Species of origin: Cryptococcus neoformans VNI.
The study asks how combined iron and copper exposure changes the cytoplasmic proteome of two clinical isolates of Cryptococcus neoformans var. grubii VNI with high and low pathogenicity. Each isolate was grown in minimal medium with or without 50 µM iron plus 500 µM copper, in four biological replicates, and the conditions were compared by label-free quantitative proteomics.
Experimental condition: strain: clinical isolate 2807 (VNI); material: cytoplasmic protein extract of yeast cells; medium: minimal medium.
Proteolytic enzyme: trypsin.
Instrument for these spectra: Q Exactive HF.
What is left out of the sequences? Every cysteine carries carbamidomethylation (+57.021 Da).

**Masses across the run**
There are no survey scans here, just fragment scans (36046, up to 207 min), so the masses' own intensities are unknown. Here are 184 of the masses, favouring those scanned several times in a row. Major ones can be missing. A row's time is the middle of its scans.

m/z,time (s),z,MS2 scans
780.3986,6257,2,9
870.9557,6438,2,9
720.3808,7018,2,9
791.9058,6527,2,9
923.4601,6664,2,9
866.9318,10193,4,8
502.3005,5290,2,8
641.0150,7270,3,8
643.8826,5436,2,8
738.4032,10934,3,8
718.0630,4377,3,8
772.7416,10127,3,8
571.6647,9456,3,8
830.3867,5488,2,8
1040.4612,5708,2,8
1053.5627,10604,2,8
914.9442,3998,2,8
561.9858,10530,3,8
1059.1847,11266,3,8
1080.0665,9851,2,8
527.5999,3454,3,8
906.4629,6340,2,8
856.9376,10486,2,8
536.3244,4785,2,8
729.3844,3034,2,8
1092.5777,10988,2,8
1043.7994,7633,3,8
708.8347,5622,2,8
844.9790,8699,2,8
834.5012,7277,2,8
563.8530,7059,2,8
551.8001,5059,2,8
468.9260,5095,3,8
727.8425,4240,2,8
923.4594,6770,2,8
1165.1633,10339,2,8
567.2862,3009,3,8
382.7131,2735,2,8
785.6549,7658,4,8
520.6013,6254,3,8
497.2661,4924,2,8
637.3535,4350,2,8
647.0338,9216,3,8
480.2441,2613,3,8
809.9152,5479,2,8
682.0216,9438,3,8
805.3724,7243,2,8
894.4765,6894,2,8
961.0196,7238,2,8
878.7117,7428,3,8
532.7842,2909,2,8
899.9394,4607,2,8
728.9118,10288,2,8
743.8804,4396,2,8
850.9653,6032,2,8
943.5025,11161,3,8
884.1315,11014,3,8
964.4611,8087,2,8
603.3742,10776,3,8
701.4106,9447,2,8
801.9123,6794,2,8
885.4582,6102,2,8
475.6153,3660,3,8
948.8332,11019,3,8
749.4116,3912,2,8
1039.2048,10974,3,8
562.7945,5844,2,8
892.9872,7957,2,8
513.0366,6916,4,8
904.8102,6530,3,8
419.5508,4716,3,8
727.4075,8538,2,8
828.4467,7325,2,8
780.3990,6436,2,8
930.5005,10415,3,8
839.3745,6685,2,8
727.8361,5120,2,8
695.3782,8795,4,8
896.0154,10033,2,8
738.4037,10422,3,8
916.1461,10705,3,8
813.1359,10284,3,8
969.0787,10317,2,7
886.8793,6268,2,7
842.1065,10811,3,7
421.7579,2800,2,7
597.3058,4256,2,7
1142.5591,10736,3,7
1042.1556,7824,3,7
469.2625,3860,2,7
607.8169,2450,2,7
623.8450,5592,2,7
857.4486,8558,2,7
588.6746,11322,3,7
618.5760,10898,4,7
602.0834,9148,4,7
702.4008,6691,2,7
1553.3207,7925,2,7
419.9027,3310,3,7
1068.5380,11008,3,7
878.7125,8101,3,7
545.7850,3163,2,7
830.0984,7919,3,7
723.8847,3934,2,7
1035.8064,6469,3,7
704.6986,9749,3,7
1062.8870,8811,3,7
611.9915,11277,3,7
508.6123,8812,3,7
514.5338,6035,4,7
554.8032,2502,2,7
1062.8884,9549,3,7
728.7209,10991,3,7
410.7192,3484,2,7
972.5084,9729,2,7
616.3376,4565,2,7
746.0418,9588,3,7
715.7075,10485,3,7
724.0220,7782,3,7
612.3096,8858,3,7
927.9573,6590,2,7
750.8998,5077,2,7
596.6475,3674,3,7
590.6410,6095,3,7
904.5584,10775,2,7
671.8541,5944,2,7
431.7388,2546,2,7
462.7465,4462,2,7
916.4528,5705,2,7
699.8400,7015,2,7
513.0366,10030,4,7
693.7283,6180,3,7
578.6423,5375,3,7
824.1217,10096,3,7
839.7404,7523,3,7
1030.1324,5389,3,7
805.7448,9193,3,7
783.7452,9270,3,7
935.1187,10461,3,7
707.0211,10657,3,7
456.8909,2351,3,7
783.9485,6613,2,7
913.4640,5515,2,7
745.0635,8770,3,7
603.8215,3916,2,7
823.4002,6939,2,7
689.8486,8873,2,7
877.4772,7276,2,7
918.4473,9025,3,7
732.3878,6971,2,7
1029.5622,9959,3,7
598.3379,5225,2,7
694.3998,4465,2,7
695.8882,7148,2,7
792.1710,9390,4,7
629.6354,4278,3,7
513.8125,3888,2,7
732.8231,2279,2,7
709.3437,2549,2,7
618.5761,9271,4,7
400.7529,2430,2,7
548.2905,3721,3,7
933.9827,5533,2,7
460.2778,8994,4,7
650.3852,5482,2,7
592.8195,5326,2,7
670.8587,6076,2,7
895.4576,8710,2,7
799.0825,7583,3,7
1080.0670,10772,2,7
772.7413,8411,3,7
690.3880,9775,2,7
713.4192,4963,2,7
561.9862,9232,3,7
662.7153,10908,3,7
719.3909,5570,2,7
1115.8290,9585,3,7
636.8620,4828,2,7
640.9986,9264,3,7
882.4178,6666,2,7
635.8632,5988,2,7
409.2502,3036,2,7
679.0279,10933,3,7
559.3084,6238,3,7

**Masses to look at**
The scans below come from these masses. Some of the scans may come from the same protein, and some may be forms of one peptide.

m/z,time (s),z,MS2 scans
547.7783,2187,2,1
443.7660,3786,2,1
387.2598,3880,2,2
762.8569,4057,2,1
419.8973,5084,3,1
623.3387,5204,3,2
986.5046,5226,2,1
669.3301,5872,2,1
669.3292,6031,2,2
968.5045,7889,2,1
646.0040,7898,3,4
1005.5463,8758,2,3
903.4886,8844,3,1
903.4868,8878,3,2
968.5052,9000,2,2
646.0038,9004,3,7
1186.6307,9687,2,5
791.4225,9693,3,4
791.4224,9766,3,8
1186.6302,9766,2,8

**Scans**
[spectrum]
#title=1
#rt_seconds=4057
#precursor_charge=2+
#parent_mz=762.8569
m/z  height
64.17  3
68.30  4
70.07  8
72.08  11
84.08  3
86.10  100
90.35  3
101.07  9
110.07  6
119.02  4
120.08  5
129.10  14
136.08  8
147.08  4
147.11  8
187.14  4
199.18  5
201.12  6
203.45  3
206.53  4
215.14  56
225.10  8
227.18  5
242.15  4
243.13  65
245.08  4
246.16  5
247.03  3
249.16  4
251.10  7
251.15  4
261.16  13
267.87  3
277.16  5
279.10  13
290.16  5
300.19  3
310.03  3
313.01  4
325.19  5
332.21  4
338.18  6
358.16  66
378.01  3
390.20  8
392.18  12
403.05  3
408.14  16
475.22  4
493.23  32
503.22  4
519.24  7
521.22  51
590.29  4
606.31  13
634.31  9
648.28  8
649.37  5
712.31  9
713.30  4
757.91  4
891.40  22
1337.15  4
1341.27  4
Interpreted peaks: 72.08 = imm. V; 84.08 = imm. K-NH3; 86.10 = imm. L/I; 129.10 = y1-H2O+; 136.08 = imm. Y; 147.11 = y1+; 215.14 = a2+; 243.13 = b2+; 245.08 = int(ED); 249.16 = int(YI-CO); 251.10 = int(DY-CO); 261.16 = y3+; 277.16 = int(YI); 279.10 = int(DY); 358.16 = b3+; 390.20 = y4+; 392.18 = int(DYI); 408.14 = int(EDY); 493.23 = a4+; 519.24 = y5+; 521.22 = b4+; 606.31 = a5+; 634.31 = b5+; 648.28 = y6+; 891.40 = y9+
Possible sequences:
1. IEDYIGSVEEEGGK (99%)
Source protein: methylmalonate-semialdehyde dehydrogenase (CoA acylating) (CNAG_04351, J9VRJ7)

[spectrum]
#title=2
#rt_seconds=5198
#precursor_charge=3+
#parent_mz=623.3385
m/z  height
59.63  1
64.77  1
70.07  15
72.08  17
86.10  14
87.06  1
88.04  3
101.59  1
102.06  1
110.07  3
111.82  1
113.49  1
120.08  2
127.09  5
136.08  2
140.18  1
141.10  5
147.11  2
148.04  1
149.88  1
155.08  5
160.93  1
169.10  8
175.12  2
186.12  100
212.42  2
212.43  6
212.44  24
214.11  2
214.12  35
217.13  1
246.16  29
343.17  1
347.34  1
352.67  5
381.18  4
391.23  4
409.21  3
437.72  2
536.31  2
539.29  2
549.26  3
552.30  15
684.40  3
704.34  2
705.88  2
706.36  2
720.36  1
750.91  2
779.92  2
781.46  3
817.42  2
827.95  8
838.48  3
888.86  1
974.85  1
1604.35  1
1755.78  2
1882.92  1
Interpreted peaks: 70.07 = imm. P; 72.08 = imm. V; 86.10 = imm. L/I; 87.06 = a1+; 88.04 = imm. D; 102.06 = imm. E; 110.07 = imm. H; 127.09 = int(PG-CO); 155.08 = int(PG); 175.12 = y1+; 186.12 = a2+; 214.12 = b2+; 246.16 = y2+; 343.17 = y3-H2O+; 381.18 = int(PGPE); 391.23 = y7++; 536.31 = int(PPLLD); 552.30 = y16+++; 684.40 = y6+; 750.91 = y14++; 781.46 = y7+; 827.95 = y16++; 838.48 = y8+
Possible sequences:
1. NVPGPESVHLGPPLLDAR (90%)
Source protein: Stress-response A/B barrel domain-containing protein (CNAG_04785, J9VVL8)

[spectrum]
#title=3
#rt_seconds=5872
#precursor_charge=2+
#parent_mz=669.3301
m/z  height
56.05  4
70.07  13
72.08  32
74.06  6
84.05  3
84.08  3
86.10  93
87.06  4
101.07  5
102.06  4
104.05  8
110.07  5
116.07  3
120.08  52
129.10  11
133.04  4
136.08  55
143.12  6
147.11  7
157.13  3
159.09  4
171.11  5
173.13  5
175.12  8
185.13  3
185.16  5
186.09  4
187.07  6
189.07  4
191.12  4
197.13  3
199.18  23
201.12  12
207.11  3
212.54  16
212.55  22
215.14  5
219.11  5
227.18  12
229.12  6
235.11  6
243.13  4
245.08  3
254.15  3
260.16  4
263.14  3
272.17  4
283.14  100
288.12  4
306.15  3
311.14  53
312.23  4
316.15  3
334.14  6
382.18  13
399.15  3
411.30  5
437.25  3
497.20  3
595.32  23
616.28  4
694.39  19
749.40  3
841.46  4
Interpreted peaks: 72.08 = imm. V; 74.06 = imm. T; 120.08 = imm. F; 136.08 = imm. Y; 175.12 = y1+; 187.07 = int(AD); 191.12 = int(FA-CO); 219.11 = int(FA); 263.14 = int(YV); 283.14 = a2+; 311.14 = b2+; 334.14 = int(FAD); 382.18 = b3+; 437.25 = y3+; 497.20 = b4+; 595.32 = y5+; 694.39 = y6+; 841.46 = y7+
Possible sequences:
1. YFADFVGTYVR (99%)
Source protein: NAD(P)H:quinone oxidoreductase, type IV (CNAG_03936, J9VJ61)

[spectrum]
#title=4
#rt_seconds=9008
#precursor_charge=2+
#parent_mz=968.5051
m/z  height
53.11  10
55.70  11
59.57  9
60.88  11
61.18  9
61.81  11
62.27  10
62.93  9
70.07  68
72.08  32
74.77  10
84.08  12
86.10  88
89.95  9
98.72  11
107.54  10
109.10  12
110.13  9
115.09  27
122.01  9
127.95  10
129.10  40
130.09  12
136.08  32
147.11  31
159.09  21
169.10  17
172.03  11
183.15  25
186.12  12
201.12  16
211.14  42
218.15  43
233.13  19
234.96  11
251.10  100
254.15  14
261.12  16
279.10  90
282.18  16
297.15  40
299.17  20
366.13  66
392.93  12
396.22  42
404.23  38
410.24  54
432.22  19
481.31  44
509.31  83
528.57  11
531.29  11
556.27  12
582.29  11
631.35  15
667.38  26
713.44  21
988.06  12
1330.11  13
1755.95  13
Interpreted peaks: 70.07 = imm. P; 72.08 = imm. V; 84.08 = imm. K-NH3; 86.10 = imm. L/I; 129.10 = y1-H2O+; 130.09 = y1-NH3+; 147.11 = y1+; 159.09 = imm. W; 169.10 = int(PA); 183.15 = a2+; 201.12 = y2-NH3+; 211.14 = b2+; 218.15 = y2+; 282.18 = b3+; 297.15 = int(PAQ); 299.17 = int(AQV); 396.22 = int(PAQV); 404.23 = y3+; 410.24 = b4+; 481.31 = a5+; 509.31 = b5+; 631.35 = y6+; 667.38 = b7+
Possible sequences:
1. LPAQVSAFFDQTGGLWAK (99%)
Source protein: NAD(P)H:quinone oxidoreductase, type IV (CNAG_03936, J9VJ61)

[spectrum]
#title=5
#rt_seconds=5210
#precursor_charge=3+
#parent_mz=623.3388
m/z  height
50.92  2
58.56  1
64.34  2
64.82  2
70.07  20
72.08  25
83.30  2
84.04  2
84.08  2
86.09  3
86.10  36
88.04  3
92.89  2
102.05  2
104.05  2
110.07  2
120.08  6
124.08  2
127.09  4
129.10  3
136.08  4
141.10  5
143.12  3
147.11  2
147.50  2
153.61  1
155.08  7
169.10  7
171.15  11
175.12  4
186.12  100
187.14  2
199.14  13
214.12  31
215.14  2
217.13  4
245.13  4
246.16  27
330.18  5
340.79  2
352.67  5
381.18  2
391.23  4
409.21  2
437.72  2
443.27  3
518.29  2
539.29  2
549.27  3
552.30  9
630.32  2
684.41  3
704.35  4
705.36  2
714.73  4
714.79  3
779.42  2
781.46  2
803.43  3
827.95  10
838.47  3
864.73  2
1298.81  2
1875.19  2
The same precursor as scan 2 and at about the same time. The peaks in common include that scan's y1+, y2+, y6+, y7+, y7++, y8+, y16++ and y16+++.
Interpreted peaks: 70.07 = imm. P; 72.08 = imm. V; 84.04 = imm. E-H2O; 86.10 = imm. L/I; 88.04 = imm. D; 102.05 = imm. E; 110.07 = imm. H; 127.09 = int(PG-CO); 155.08 = int(PG); 175.12 = y1+; 186.12 = a2+; 214.12 = b2+; 246.16 = y2+; 381.18 = int(PGPE); 391.23 = y7++; 552.30 = y16+++; 684.41 = y6+; 779.42 = y15++; 781.46 = y7+; 827.95 = y16++; 838.47 = y8+
Possible sequences:
1. NVPGPESVHLGPPLLDAR (90%)
Source protein: Stress-response A/B barrel domain-containing protein (CNAG_04785, J9VVL8)

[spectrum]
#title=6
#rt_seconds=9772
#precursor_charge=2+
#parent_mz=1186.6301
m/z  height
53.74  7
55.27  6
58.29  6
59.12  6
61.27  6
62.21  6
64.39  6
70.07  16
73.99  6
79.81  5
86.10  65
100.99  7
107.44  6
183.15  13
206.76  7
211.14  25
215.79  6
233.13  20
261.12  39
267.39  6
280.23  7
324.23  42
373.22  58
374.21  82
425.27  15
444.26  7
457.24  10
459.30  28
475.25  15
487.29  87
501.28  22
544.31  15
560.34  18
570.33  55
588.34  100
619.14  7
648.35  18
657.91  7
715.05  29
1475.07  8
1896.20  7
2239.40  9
Interpreted peaks: 70.07 = imm. P; 86.10 = imm. L/I; 183.15 = int(PI-CO); 211.14 = int(PI); 233.13 = a2+; 261.12 = b2+; 324.23 = int(PII); 373.22 = y3+; 374.21 = b3+; 425.27 = int(PIIT); 444.26 = y4+; 459.30 = a4+; 487.29 = b4+; 501.28 = y5+; 560.34 = a5+; 570.33 = b5-H2O+; 588.34 = b5+; 648.35 = y6+
Possible sequences:
1. YPIITPNDLVEADGIIFGAPTR (90%)
Source protein: NAD(P)H:quinone oxidoreductase, type IV (CNAG_03936, J9VJ61)

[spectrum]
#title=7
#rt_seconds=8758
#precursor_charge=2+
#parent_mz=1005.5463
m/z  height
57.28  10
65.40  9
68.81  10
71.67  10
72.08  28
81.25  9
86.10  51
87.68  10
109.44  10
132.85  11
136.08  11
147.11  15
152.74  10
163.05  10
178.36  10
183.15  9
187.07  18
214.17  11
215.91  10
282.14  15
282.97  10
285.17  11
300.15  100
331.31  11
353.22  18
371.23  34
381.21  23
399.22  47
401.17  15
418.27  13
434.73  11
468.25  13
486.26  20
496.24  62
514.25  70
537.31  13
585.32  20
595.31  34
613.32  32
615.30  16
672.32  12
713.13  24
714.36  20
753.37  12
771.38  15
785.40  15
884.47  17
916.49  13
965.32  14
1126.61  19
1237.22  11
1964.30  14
Interpreted peaks: 72.08 = imm. V; 86.10 = imm. L/I; 136.08 = imm. Y; 147.11 = y1+; 187.07 = b2+; 282.14 = b3-H2O+; 300.15 = b3+; 371.23 = a4+; 381.21 = b4-H2O+; 399.22 = b4+; 418.27 = y4+; 486.26 = a5+; 496.24 = b5-H2O+; 514.25 = b5+; 585.32 = a6+; 595.31 = b6-H2O+; 613.32 = b6+; 714.36 = b7+; 753.37 = b8-H2O+; 771.38 = b8+; 884.47 = b9+; 1126.61 = y10+
Possible sequences:
1. EGLVDVTGIPLSTYFSAIK (99%)
Source protein: glycerol kinase (CNAG_01155, J9VTF3)

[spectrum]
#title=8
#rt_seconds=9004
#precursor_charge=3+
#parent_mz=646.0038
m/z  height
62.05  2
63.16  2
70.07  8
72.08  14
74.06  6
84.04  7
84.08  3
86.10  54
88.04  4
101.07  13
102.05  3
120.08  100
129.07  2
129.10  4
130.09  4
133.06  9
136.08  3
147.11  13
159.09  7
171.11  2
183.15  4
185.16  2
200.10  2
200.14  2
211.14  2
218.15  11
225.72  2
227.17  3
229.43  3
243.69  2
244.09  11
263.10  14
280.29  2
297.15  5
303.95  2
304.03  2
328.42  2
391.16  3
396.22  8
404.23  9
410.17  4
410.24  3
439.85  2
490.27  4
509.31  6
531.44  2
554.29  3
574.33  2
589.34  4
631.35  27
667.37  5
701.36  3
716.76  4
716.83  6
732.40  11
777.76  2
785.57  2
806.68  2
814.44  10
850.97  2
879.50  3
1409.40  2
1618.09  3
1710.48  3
Same neutral mass as scan 4, at another charge and at about the same time. Shared peaks include scan 4's b2+, b4+, b5+, b7+, y1+, y2+, y3+ and y6+.
Interpreted peaks: 70.07 = imm. P; 72.08 = imm. V; 74.06 = y1++; 84.04 = imm. Q-NH3; 84.08 = imm. K-NH3; 86.10 = imm. L/I; 88.04 = imm. D; 101.07 = imm. Q; 120.08 = imm. F; 129.10 = y1-H2O+; 130.09 = y1-NH3+; 147.11 = y1+; 159.09 = imm. W; 171.11 = int(GL); 183.15 = a2+; 200.10 = int(AQ); 200.14 = y2-H2O+; 211.14 = b2+; 218.15 = y2+; 244.09 = int(DQ); 263.10 = int(FD); 297.15 = int(PAQ); 391.16 = int(FDQ); 396.22 = int(PAQV); 404.23 = y3+; 410.17 = int(FFD); 410.24 = b4+; 509.31 = b5+; 554.29 = int(PAQVSA); 574.33 = y5+; 631.35 = y6+; 667.37 = b7+; 732.40 = y7+; 814.44 = b8+
Possible sequences:
1. LPAQVSAFFDQTGGLWAK (99%)
Source protein: NAD(P)H:quinone oxidoreductase, type IV (CNAG_03936, J9VJ61)

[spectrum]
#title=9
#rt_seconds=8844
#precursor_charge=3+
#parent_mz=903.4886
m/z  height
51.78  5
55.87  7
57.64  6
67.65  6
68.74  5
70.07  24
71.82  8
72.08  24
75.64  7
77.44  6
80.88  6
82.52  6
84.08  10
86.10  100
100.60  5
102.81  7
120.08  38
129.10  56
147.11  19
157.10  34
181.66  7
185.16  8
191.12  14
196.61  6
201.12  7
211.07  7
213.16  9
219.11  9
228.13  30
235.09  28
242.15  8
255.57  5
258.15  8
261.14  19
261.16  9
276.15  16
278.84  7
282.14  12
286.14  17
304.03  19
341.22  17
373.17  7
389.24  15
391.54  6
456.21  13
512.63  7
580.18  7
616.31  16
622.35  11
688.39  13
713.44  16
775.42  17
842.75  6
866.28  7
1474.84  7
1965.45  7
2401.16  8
Interpreted peaks: 70.07 = imm. P; 72.08 = imm. V; 84.08 = imm. K-NH3; 86.10 = imm. L/I; 120.08 = imm. F; 129.10 = a2+; 147.11 = y1+; 157.10 = b2+; 185.16 = int(IV-CO); 201.12 = int(LS); 213.16 = int(IV); 242.15 = int(IQ); 258.15 = a3+; 261.16 = int(FI); 276.15 = y2+; 286.14 = b3+; 341.22 = int(GAIV); 373.17 = b4+; 389.24 = y3+; 456.21 = b5-H2O+; 688.39 = y6+; 775.42 = y7+
Possible sequences:
1. GVESTGAIVKPYFIQETLSAEVLEK (90%)
Source protein: NAD(P)H:quinone oxidoreductase, type IV (CNAG_03936, J9VJ61)

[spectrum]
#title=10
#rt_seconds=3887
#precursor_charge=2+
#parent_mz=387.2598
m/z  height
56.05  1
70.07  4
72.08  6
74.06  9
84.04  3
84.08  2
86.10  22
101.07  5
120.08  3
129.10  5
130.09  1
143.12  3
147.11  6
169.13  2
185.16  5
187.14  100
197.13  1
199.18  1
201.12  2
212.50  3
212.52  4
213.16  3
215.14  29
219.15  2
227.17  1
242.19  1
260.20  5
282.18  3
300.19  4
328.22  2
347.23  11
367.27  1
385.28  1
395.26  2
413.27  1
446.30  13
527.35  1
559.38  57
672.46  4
Interpreted peaks: 72.08 = imm. V; 74.06 = a1+; 84.08 = imm. K-NH3; 86.10 = imm. L/I; 129.10 = y1-H2O+; 130.09 = y1-NH3+; 147.11 = y1+; 185.16 = int(LV-CO); 187.14 = a2+; 197.13 = b2-H2O+; 199.18 = int(LL-CO); 201.12 = int(SL); 213.16 = int(LV); 215.14 = b2+; 227.17 = int(LL); 242.19 = y2-H2O+; 260.20 = y2+; 282.18 = int(LVS-H2O); 300.19 = int(LVS); 328.22 = b3+; 347.23 = y3+; 413.27 = int(LLVS); 446.30 = y4+; 559.38 = y5+; 672.46 = y6+
Possible sequences:
1. TLLVSLK (99%)
Source protein: glycerol kinase (CNAG_01155, J9VTF3)

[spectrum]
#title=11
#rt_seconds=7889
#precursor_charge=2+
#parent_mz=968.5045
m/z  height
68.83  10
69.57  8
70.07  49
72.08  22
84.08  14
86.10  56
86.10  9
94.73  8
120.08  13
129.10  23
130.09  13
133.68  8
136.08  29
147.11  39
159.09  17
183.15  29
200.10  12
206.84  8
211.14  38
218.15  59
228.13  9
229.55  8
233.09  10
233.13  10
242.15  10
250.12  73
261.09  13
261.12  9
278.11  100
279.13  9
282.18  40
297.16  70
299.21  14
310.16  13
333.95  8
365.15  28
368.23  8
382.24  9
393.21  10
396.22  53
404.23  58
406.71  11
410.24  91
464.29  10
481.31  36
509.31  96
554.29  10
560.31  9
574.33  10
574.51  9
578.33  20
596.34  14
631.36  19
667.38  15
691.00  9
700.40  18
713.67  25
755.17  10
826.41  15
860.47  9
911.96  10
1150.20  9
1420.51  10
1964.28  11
Same precursor as scan 4, but 19 min earlier. The peaks in common include scan 4's b3+, b4+, b5+, b7+, y1+, y2+, y3+ and y6+.
Interpreted peaks: 70.07 = imm. P; 72.08 = imm. V; 84.08 = imm. K-NH3; 86.10 = imm. L/I; 120.08 = imm. F; 129.10 = y1-H2O+; 130.09 = y1-NH3+; 147.11 = y1+; 159.09 = imm. W; 183.15 = a2+; 200.10 = int(AQ); 211.14 = b2+; 218.15 = y2+; 228.13 = int(QV); 282.18 = b3+; 297.16 = int(PAQ); 382.24 = a4+; 393.21 = b4-NH3+; 396.22 = int(PAQV); 404.23 = y3+; 410.24 = b4+; 481.31 = a5+; 509.31 = b5+; 554.29 = int(PAQVSA); 574.33 = y5+; 578.33 = b6-H2O+; 596.34 = b6+; 631.36 = y6+; 667.38 = b7+; 860.47 = y8+; 911.96 = y17++
Possible sequences:
1. LPAQVSAFFDQTGGLWAK (99%)
Source protein: NAD(P)H:quinone oxidoreductase, type IV (CNAG_03936, J9VJ61)

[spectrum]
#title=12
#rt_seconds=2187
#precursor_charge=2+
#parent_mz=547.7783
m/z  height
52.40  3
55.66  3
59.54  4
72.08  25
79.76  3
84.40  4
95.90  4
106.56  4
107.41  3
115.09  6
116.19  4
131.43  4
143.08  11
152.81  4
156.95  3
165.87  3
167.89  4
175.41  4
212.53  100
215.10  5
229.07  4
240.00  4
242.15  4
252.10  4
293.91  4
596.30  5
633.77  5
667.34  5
Interpreted peaks: 72.08 = imm. V; 115.09 = a2+; 143.08 = b2+; 242.15 = b3+; 596.30 = y5+; 667.34 = y6+
Possible sequences:
1. AAVDAASQSFK (90%)
Source protein: methylmalonate-semialdehyde dehydrogenase (CoA acylating) (CNAG_04351, J9VRJ7)

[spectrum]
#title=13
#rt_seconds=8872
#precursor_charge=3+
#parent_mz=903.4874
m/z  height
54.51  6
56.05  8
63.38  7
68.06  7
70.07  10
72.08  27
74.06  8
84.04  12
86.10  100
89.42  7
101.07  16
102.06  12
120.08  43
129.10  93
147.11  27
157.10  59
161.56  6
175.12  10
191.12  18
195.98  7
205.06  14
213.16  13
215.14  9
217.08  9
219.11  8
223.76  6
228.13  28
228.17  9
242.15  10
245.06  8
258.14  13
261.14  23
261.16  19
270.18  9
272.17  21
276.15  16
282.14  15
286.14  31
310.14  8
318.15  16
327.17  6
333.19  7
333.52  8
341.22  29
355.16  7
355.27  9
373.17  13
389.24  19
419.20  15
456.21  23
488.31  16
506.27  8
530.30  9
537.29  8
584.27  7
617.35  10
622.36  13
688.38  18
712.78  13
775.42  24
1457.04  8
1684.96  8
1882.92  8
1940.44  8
The same precursor as scan 9 and at about the same time. Recurring here: scan 9's b2+, b3+, b4+, y1+, y2+, y3+, y6+ and y7+.
Interpreted peaks: 70.07 = imm. P; 72.08 = imm. V; 74.06 = y1++; 84.04 = imm. E-H2O; 86.10 = imm. L/I; 101.07 = imm. Q; 102.06 = imm. E; 120.08 = imm. F; 129.10 = a2+; 147.11 = y1+; 157.10 = b2+; 213.16 = int(IV); 215.14 = int(TL); 217.08 = int(ES); 228.17 = int(VK); 242.15 = int(IQ); 258.14 = a3+; 261.16 = int(FI); 276.15 = y2+; 286.14 = b3+; 341.22 = int(GAIV); 355.16 = b4-H2O+; 373.17 = b4+; 389.24 = y3+; 456.21 = b5-H2O+; 488.31 = y4+; 584.27 = b7-H2O+; 617.35 = y5+; 688.38 = y6+; 775.42 = y7+
Possible sequences:
1. GVESTGAIVKPYFIQETLSAEVLEK (90%)
Source protein: NAD(P)H:quinone oxidoreductase, type IV (CNAG_03936, J9VJ61)

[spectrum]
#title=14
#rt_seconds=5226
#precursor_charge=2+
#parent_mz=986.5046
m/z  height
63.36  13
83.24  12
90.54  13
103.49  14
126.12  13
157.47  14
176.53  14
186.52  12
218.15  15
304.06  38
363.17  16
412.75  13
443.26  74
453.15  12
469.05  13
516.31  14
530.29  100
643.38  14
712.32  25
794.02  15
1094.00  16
Interpreted peaks: 218.15 = y2+; 363.17 = int(TGGF); 443.26 = y4+; 530.29 = y5+; 643.38 = y6+
Possible sequences:
1. VTGGFEEGADLGPVISPQAK (60%)
Source protein: methylmalonate-semialdehyde dehydrogenase (CoA acylating) (CNAG_04351, J9VRJ7), if the peptide is right

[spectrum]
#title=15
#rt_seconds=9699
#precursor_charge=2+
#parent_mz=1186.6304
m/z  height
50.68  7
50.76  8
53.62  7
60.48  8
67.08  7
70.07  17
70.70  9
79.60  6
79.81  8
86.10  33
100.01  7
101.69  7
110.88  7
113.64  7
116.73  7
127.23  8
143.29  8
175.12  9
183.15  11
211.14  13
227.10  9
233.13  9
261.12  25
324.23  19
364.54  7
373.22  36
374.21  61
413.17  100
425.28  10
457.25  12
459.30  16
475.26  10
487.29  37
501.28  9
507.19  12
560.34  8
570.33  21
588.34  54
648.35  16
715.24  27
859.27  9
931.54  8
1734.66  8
The same precursor as scan 6. Shared peaks include scan 6's b2+, b3+, b4+, b5+, y3+, y5+ and y6+.
Interpreted peaks: 70.07 = imm. P; 86.10 = imm. L/I; 175.12 = y1+; 183.15 = int(PI-CO); 211.14 = int(PI); 233.13 = a2+; 261.12 = b2+; 324.23 = int(PII); 373.22 = y3+; 374.21 = b3+; 425.28 = int(PIIT); 459.30 = a4+; 487.29 = b4+; 501.28 = y5+; 560.34 = a5+; 570.33 = b5-H2O+; 588.34 = b5+; 648.35 = y6+; 931.54 = y9+
Possible sequences:
1. YPIITPNDLVEADGIIFGAPTR (90%)
Source protein: NAD(P)H:quinone oxidoreductase, type IV (CNAG_03936, J9VJ61)

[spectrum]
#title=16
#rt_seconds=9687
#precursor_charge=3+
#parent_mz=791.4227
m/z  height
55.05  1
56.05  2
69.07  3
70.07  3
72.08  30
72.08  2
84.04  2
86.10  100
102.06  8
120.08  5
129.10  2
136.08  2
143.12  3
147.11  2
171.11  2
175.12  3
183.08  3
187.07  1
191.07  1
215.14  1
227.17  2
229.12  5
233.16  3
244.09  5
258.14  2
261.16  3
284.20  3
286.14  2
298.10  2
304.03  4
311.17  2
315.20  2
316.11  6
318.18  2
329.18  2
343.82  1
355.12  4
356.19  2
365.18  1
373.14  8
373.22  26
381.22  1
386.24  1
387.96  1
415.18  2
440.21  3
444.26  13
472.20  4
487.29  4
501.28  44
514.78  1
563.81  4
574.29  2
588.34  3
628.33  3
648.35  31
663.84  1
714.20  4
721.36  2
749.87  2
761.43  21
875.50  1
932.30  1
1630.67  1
Same neutral mass as scan 15, in a different charge state and at about the same time. Recurring here: that scan's b4+, b5+, y1+, y3+, y5+ and y6+.
Interpreted peaks: 70.07 = imm. P; 72.08 = imm. V; 84.04 = imm. E-H2O; 86.10 = imm. L/I; 102.06 = imm. E; 120.08 = imm. F; 136.08 = imm. Y; 143.12 = int(GI-CO); 171.11 = int(GI); 175.12 = y1+; 187.07 = int(AD); 215.14 = int(IT); 227.17 = int(II); 229.12 = int(DL); 233.16 = int(IF-CO); 244.09 = int(ADG); 261.16 = int(IF); 284.20 = int(GII); 286.14 = int(DGI); 298.10 = int(EAD-H2O); 316.11 = int(EAD); 318.18 = int(IFG); 356.19 = b3-H2O+; 373.14 = int(EADG); 373.22 = y3+; 381.22 = y7++; 415.18 = int(VEAD); 440.21 = int(PNDL); 444.26 = y4+; 487.29 = b4+; 501.28 = y5+; 514.78 = y10-H2O++; 588.34 = b5+; 648.35 = y6+; 761.43 = y7+
Possible sequences:
1. YPIITPNDLVEADGIIFGAPTR (90%)
Source protein: NAD(P)H:quinone oxidoreductase, type IV (CNAG_03936, J9VJ61)

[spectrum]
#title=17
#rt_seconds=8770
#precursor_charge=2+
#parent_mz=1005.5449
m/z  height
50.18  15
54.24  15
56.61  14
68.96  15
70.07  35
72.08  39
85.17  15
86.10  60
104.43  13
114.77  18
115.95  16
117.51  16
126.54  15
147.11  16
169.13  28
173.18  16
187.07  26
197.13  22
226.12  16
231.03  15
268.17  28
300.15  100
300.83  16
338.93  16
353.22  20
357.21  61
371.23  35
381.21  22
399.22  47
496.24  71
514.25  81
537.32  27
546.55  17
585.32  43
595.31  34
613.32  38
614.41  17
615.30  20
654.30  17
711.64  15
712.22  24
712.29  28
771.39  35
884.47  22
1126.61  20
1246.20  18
Same precursor as scan 7 and at about the same time. Recurring here: scan 7's b3+, b4+, b5+, b6+, b8+, b9+, y1+ and y10+.
Interpreted peaks: 70.07 = imm. P; 72.08 = imm. V; 86.10 = imm. L/I; 147.11 = y1+; 187.07 = b2+; 268.17 = int(GIP); 300.15 = b3+; 371.23 = a4+; 381.21 = b4-H2O+; 399.22 = b4+; 496.24 = b5-H2O+; 514.25 = b5+; 585.32 = a6+; 595.31 = b6-H2O+; 613.32 = b6+; 771.39 = b8+; 884.47 = b9+; 1126.61 = y10+
Possible sequences:
1. EGLVDVTGIPLSTYFSAIK (90%)
Source protein: glycerol kinase (CNAG_01155, J9VTF3)

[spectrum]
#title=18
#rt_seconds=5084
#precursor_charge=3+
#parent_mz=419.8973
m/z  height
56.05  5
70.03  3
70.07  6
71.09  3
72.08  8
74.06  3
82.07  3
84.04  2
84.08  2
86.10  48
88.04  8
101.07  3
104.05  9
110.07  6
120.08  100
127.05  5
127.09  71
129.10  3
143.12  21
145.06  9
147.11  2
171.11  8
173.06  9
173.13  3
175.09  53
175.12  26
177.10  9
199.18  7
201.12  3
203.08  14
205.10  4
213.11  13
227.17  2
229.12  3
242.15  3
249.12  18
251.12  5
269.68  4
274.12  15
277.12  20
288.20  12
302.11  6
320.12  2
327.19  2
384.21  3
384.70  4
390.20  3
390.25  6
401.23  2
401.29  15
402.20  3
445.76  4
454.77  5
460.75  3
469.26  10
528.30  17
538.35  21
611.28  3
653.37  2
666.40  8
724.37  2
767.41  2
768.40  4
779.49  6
Interpreted peaks: 84.04 = imm. E-H2O; 86.10 = imm. L/I; 101.07 = imm. Q; 104.05 = imm. M; 110.07 = imm. H; 120.08 = imm. F; 175.09 = a2+; 175.12 = y1+; 199.18 = int(LI-CO); 203.08 = b2+; 227.17 = int(LI); 242.15 = int(LQ); 249.12 = int(FE-CO); 269.68 = y4++; 277.12 = int(FE); 288.20 = y2+; 390.20 = int(FEL); 390.25 = y6++; 401.29 = y3+; 445.76 = y7-H2O++; 454.77 = y7++; 528.30 = y8++; 538.35 = y4+; 666.40 = y5+; 779.49 = y6+
Possible sequences:
1. AMFELQHLIR (99%)
Source protein: methylmalonate-semialdehyde dehydrogenase (CoA acylating) (CNAG_04351, J9VRJ7)

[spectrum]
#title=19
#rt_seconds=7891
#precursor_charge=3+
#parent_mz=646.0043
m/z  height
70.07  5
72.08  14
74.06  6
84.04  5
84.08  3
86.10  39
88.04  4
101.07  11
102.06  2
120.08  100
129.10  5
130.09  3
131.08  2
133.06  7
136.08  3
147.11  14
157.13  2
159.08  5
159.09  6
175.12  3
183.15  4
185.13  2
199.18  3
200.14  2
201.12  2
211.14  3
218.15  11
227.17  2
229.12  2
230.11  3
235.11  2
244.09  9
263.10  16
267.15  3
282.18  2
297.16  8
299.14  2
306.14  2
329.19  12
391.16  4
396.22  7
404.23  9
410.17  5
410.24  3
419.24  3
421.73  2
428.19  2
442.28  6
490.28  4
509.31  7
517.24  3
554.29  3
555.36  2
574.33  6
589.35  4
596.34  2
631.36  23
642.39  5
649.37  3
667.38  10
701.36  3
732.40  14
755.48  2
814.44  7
The same precursor as scan 8, but 19 min earlier. The peaks in common include scan 8's b8+, y1+, y1++, y2+, y3+, y5+, y6+ and y7+.
Interpreted peaks: 70.07 = imm. P; 72.08 = imm. V; 74.06 = y1++; 84.04 = imm. Q-NH3; 84.08 = imm. K-NH3; 86.10 = imm. L/I; 88.04 = imm. D; 101.07 = imm. Q; 120.08 = imm. F; 129.10 = y1-H2O+; 130.09 = y1-NH3+; 131.08 = int(SA-CO); 147.11 = y1+; 159.08 = int(SA); 159.09 = imm. W; 183.15 = a2+; 200.14 = y2-H2O+; 201.12 = y2-NH3+; 211.14 = b2+; 218.15 = y2+; 230.11 = int(QT); 235.11 = int(FD-CO); 244.09 = int(DQ); 263.10 = int(FD); 282.18 = b3+; 297.16 = int(PAQ); 306.14 = int(SAF); 391.16 = int(FDQ); 396.22 = int(PAQV); 404.23 = y3+; 410.17 = int(FFD); 410.24 = b4+; 421.73 = y8-H2O++; 509.31 = b5+; 554.29 = int(PAQVSA); 574.33 = y5+; 596.34 = b6+; 631.36 = y6+; 649.37 = b7-H2O+; 667.38 = b7+; 732.40 = y7+; 814.44 = b8+
Possible sequences:
1. LPAQVSAFFDQTGGLWAK (99%)
Source protein: NAD(P)H:quinone oxidoreductase, type IV (CNAG_03936, J9VJ61)

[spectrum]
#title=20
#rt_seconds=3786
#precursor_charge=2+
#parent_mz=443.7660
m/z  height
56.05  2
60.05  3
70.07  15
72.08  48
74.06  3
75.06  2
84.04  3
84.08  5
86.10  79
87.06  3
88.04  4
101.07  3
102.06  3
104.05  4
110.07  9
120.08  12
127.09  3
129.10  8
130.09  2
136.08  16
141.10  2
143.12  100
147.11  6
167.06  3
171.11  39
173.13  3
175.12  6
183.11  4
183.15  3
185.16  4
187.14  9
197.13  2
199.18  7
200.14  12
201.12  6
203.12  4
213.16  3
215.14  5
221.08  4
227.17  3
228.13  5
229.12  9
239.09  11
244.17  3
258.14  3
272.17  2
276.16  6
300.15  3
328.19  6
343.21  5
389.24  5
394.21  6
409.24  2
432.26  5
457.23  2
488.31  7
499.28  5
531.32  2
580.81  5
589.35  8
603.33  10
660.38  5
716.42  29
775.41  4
Interpreted peaks: 72.08 = imm. V; 84.04 = imm. E-H2O; 84.08 = imm. K-NH3; 86.10 = imm. L/I; 88.04 = imm. D; 102.06 = imm. E; 129.10 = y1-H2O+; 130.09 = y1-NH3+; 143.12 = a2+; 147.11 = y1+; 171.11 = b2+; 185.16 = int(VL-CO); 201.12 = int(LD-CO); 213.16 = int(VL); 229.12 = int(LD); 258.14 = y2-H2O+; 276.16 = y2+; 328.19 = int(VLD); 389.24 = y3+; 457.23 = int(DVIE); 488.31 = y4+; 603.33 = y5+; 716.42 = y6+
Possible sequences:
1. AVLDVIEK (99%)
Source protein: glycerol kinase (CNAG_01155, J9VTF3)

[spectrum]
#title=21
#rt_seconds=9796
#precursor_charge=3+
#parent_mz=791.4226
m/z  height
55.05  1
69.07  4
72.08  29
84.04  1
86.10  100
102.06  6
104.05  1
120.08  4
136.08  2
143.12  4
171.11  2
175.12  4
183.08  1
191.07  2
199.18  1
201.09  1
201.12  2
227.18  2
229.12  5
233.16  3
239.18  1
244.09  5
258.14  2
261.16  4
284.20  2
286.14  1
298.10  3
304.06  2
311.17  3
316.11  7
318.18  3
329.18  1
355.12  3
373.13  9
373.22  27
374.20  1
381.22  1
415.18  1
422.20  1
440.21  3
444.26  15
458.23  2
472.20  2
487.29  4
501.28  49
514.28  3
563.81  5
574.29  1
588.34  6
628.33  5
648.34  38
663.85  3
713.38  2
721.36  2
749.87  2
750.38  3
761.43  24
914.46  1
The same neutral mass as scan 15, in a different charge state, but 2 min later. The peaks in common include that scan's b3+, b4+, b5+, y1+, y3+, y5+ and y6+.
Interpreted peaks: 72.08 = imm. V; 84.04 = imm. E-H2O; 86.10 = imm. L/I; 102.06 = imm. E; 120.08 = imm. F; 136.08 = imm. Y; 143.12 = int(GI-CO); 171.11 = int(GI); 175.12 = y1+; 183.08 = int(EA-H2O); 199.18 = int(II-CO); 201.09 = int(EA); 201.12 = int(DL-CO); 227.18 = int(II); 229.12 = int(DL); 233.16 = int(IF-CO); 244.09 = int(ADG); 261.16 = int(IF); 284.20 = int(GII); 286.14 = int(DGI); 298.10 = int(EAD-H2O); 316.11 = int(EAD); 318.18 = int(IFG); 373.13 = int(EADG); 373.22 = y3+; 374.20 = b3+; 381.22 = y7++; 415.18 = int(VEAD); 440.21 = int(PNDL); 444.26 = y4+; 487.29 = b4+; 501.28 = y5+; 588.34 = b5+; 648.34 = y6+; 761.43 = y7+; 914.46 = b8+
Possible sequences:
1. YPIITPNDLVEADGIIFGAPTR (90%)
Source protein: NAD(P)H:quinone oxidoreductase, type IV (CNAG_03936, J9VJ61)

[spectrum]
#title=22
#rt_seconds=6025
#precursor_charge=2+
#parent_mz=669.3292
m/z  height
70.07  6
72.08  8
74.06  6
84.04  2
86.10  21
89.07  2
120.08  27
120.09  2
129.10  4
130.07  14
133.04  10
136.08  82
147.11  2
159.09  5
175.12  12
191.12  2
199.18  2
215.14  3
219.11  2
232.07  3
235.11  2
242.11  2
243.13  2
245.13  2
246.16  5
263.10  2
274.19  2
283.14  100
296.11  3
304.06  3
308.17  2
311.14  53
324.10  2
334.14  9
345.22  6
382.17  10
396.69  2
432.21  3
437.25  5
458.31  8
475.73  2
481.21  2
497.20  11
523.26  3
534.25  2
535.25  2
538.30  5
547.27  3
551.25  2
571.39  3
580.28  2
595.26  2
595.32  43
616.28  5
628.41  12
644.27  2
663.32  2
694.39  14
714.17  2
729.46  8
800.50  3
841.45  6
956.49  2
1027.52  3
The same precursor as scan 3, but 3 min later. Shared peaks include scan 3's b2+, b3+, b4+, y1+, y3+, y5+, y6+ and y7+.
Interpreted peaks: 72.08 = imm. V; 74.06 = imm. T; 120.08 = imm. F; 136.08 = imm. Y; 175.12 = y1+; 191.12 = int(FA-CO); 219.11 = int(FA); 235.11 = int(DF-CO); 263.10 = int(DF); 274.19 = y2+; 283.14 = a2+; 311.14 = b2+; 334.14 = int(FAD); 382.17 = b3+; 437.25 = y3+; 481.21 = int(FADF); 497.20 = b4+; 538.30 = y4+; 595.32 = y5+; 616.28 = a5+; 644.27 = b5+; 694.39 = y6+; 841.45 = y7+; 956.49 = y8+; 1027.52 = y9+
Possible sequences:
1. YFADFVGTYVR (99%)
Source protein: NAD(P)H:quinone oxidoreductase, type IV (CNAG_03936, J9VJ61)

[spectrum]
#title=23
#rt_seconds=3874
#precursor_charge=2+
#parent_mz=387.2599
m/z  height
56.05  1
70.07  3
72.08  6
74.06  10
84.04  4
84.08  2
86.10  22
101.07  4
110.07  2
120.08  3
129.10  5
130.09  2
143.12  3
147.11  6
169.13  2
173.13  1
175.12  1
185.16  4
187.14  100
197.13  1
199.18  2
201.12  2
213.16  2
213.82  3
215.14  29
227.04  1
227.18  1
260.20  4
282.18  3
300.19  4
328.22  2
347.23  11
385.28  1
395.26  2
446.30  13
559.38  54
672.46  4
The same precursor as scan 10 and at about the same time. Shared peaks include that scan's b2+, b3+, y1+, y2+, y3+, y4+, y5+ and y6+.
Interpreted peaks: 72.08 = imm. V; 74.06 = a1+; 84.08 = imm. K-NH3; 86.10 = imm. L/I; 129.10 = y1-H2O+; 130.09 = y1-NH3+; 147.11 = y1+; 173.13 = int(SL-CO); 185.16 = int(LV-CO); 187.14 = a2+; 197.13 = b2-H2O+; 199.18 = int(LL-CO); 201.12 = int(SL); 213.16 = int(LV); 215.14 = b2+; 227.18 = int(LL); 260.20 = y2+; 282.18 = int(LVS-H2O); 300.19 = int(LVS); 328.22 = b3+; 347.23 = y3+; 446.30 = y4+; 559.38 = y5+; 672.46 = y6+
Possible sequences:
1. TLLVSLK (99%)
Source protein: glycerol kinase (CNAG_01155, J9VTF3)

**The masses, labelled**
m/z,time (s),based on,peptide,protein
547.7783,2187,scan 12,AAVDAASQSFK,methylmalonate-semialdehyde dehydrogenase (CoA acylating) (J9VRJ7)
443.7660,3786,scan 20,AVLDVIEK,glycerol kinase (J9VTF3)
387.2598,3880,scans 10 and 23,TLLVSLK,glycerol kinase (J9VTF3)
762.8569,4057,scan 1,IEDYIGSVEEEGGK,methylmalonate-semialdehyde dehydrogenase (CoA acylating) (J9VRJ7)
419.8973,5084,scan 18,AMFELQHLIR,methylmalonate-semialdehyde dehydrogenase (CoA acylating) (J9VRJ7)
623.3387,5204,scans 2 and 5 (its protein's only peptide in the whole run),NVPGPESVHLGPPLLDAR,Stress-response A/B barrel domain-containing protein (J9VVL8) (rests on one peptide)
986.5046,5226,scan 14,VTGGFEEGADLGPVISPQAK (uncertain),"methylmalonate-semialdehyde dehydrogenase (CoA acylating) (J9VRJ7), if the peptide is right"
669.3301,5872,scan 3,YFADFVGTYVR,"NAD(P)H:quinone oxidoreductase, type IV (J9VJ61)"
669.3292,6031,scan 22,YFADFVGTYVR,"NAD(P)H:quinone oxidoreductase, type IV (J9VJ61)"
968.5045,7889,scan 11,LPAQVSAFFDQTGGLWAK,"NAD(P)H:quinone oxidoreductase, type IV (J9VJ61)"
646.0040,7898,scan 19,LPAQVSAFFDQTGGLWAK,"NAD(P)H:quinone oxidoreductase, type IV (J9VJ61)"
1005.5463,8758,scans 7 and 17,EGLVDVTGIPLSTYFSAIK,glycerol kinase (J9VTF3)
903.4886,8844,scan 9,GVESTGAIVKPYFIQETLSAEVLEK,"NAD(P)H:quinone oxidoreductase, type IV (J9VJ61)"
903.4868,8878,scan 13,GVESTGAIVKPYFIQETLSAEVLEK,"NAD(P)H:quinone oxidoreductase, type IV (J9VJ61)"
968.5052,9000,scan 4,LPAQVSAFFDQTGGLWAK,"NAD(P)H:quinone oxidoreductase, type IV (J9VJ61)"
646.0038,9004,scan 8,LPAQVSAFFDQTGGLWAK,"NAD(P)H:quinone oxidoreductase, type IV (J9VJ61)"
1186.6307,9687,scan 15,YPIITPNDLVEADGIIFGAPTR,"NAD(P)H:quinone oxidoreductase, type IV (J9VJ61)"
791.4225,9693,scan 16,YPIITPNDLVEADGIIFGAPTR,"NAD(P)H:quinone oxidoreductase, type IV (J9VJ61)"
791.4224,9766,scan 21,YPIITPNDLVEADGIIFGAPTR,"NAD(P)H:quinone oxidoreductase, type IV (J9VJ61)"
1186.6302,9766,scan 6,YPIITPNDLVEADGIIFGAPTR,"NAD(P)H:quinone oxidoreductase, type IV (J9VJ61)"

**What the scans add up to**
- Scans 1, 12 and 18: 3 peptides of methylmalonate-semialdehyde dehydrogenase (CoA acylating) (CNAG_04351, J9VRJ7). These scans cover residues 94-104, 117-126 and 379-392 of its 545 residues. Scan 14 may belong here too.
- Scans 3, 4, 6, 8, 9, 11, 13, 15, 16, 19, 21 and 22: 4 peptides of NAD(P)H:quinone oxidoreductase, type IV (CNAG_03936, J9VJ61). These scans cover residues 30-54, 65-86, 90-107 and 196-206 of its 211 residues.
- Scans 7, 10, 17, 20 and 23: 3 peptides of glycerol kinase (CNAG_01155, J9VTF3). These scans cover residues 350-368, 420-426 and 624-631 of its 761 residues.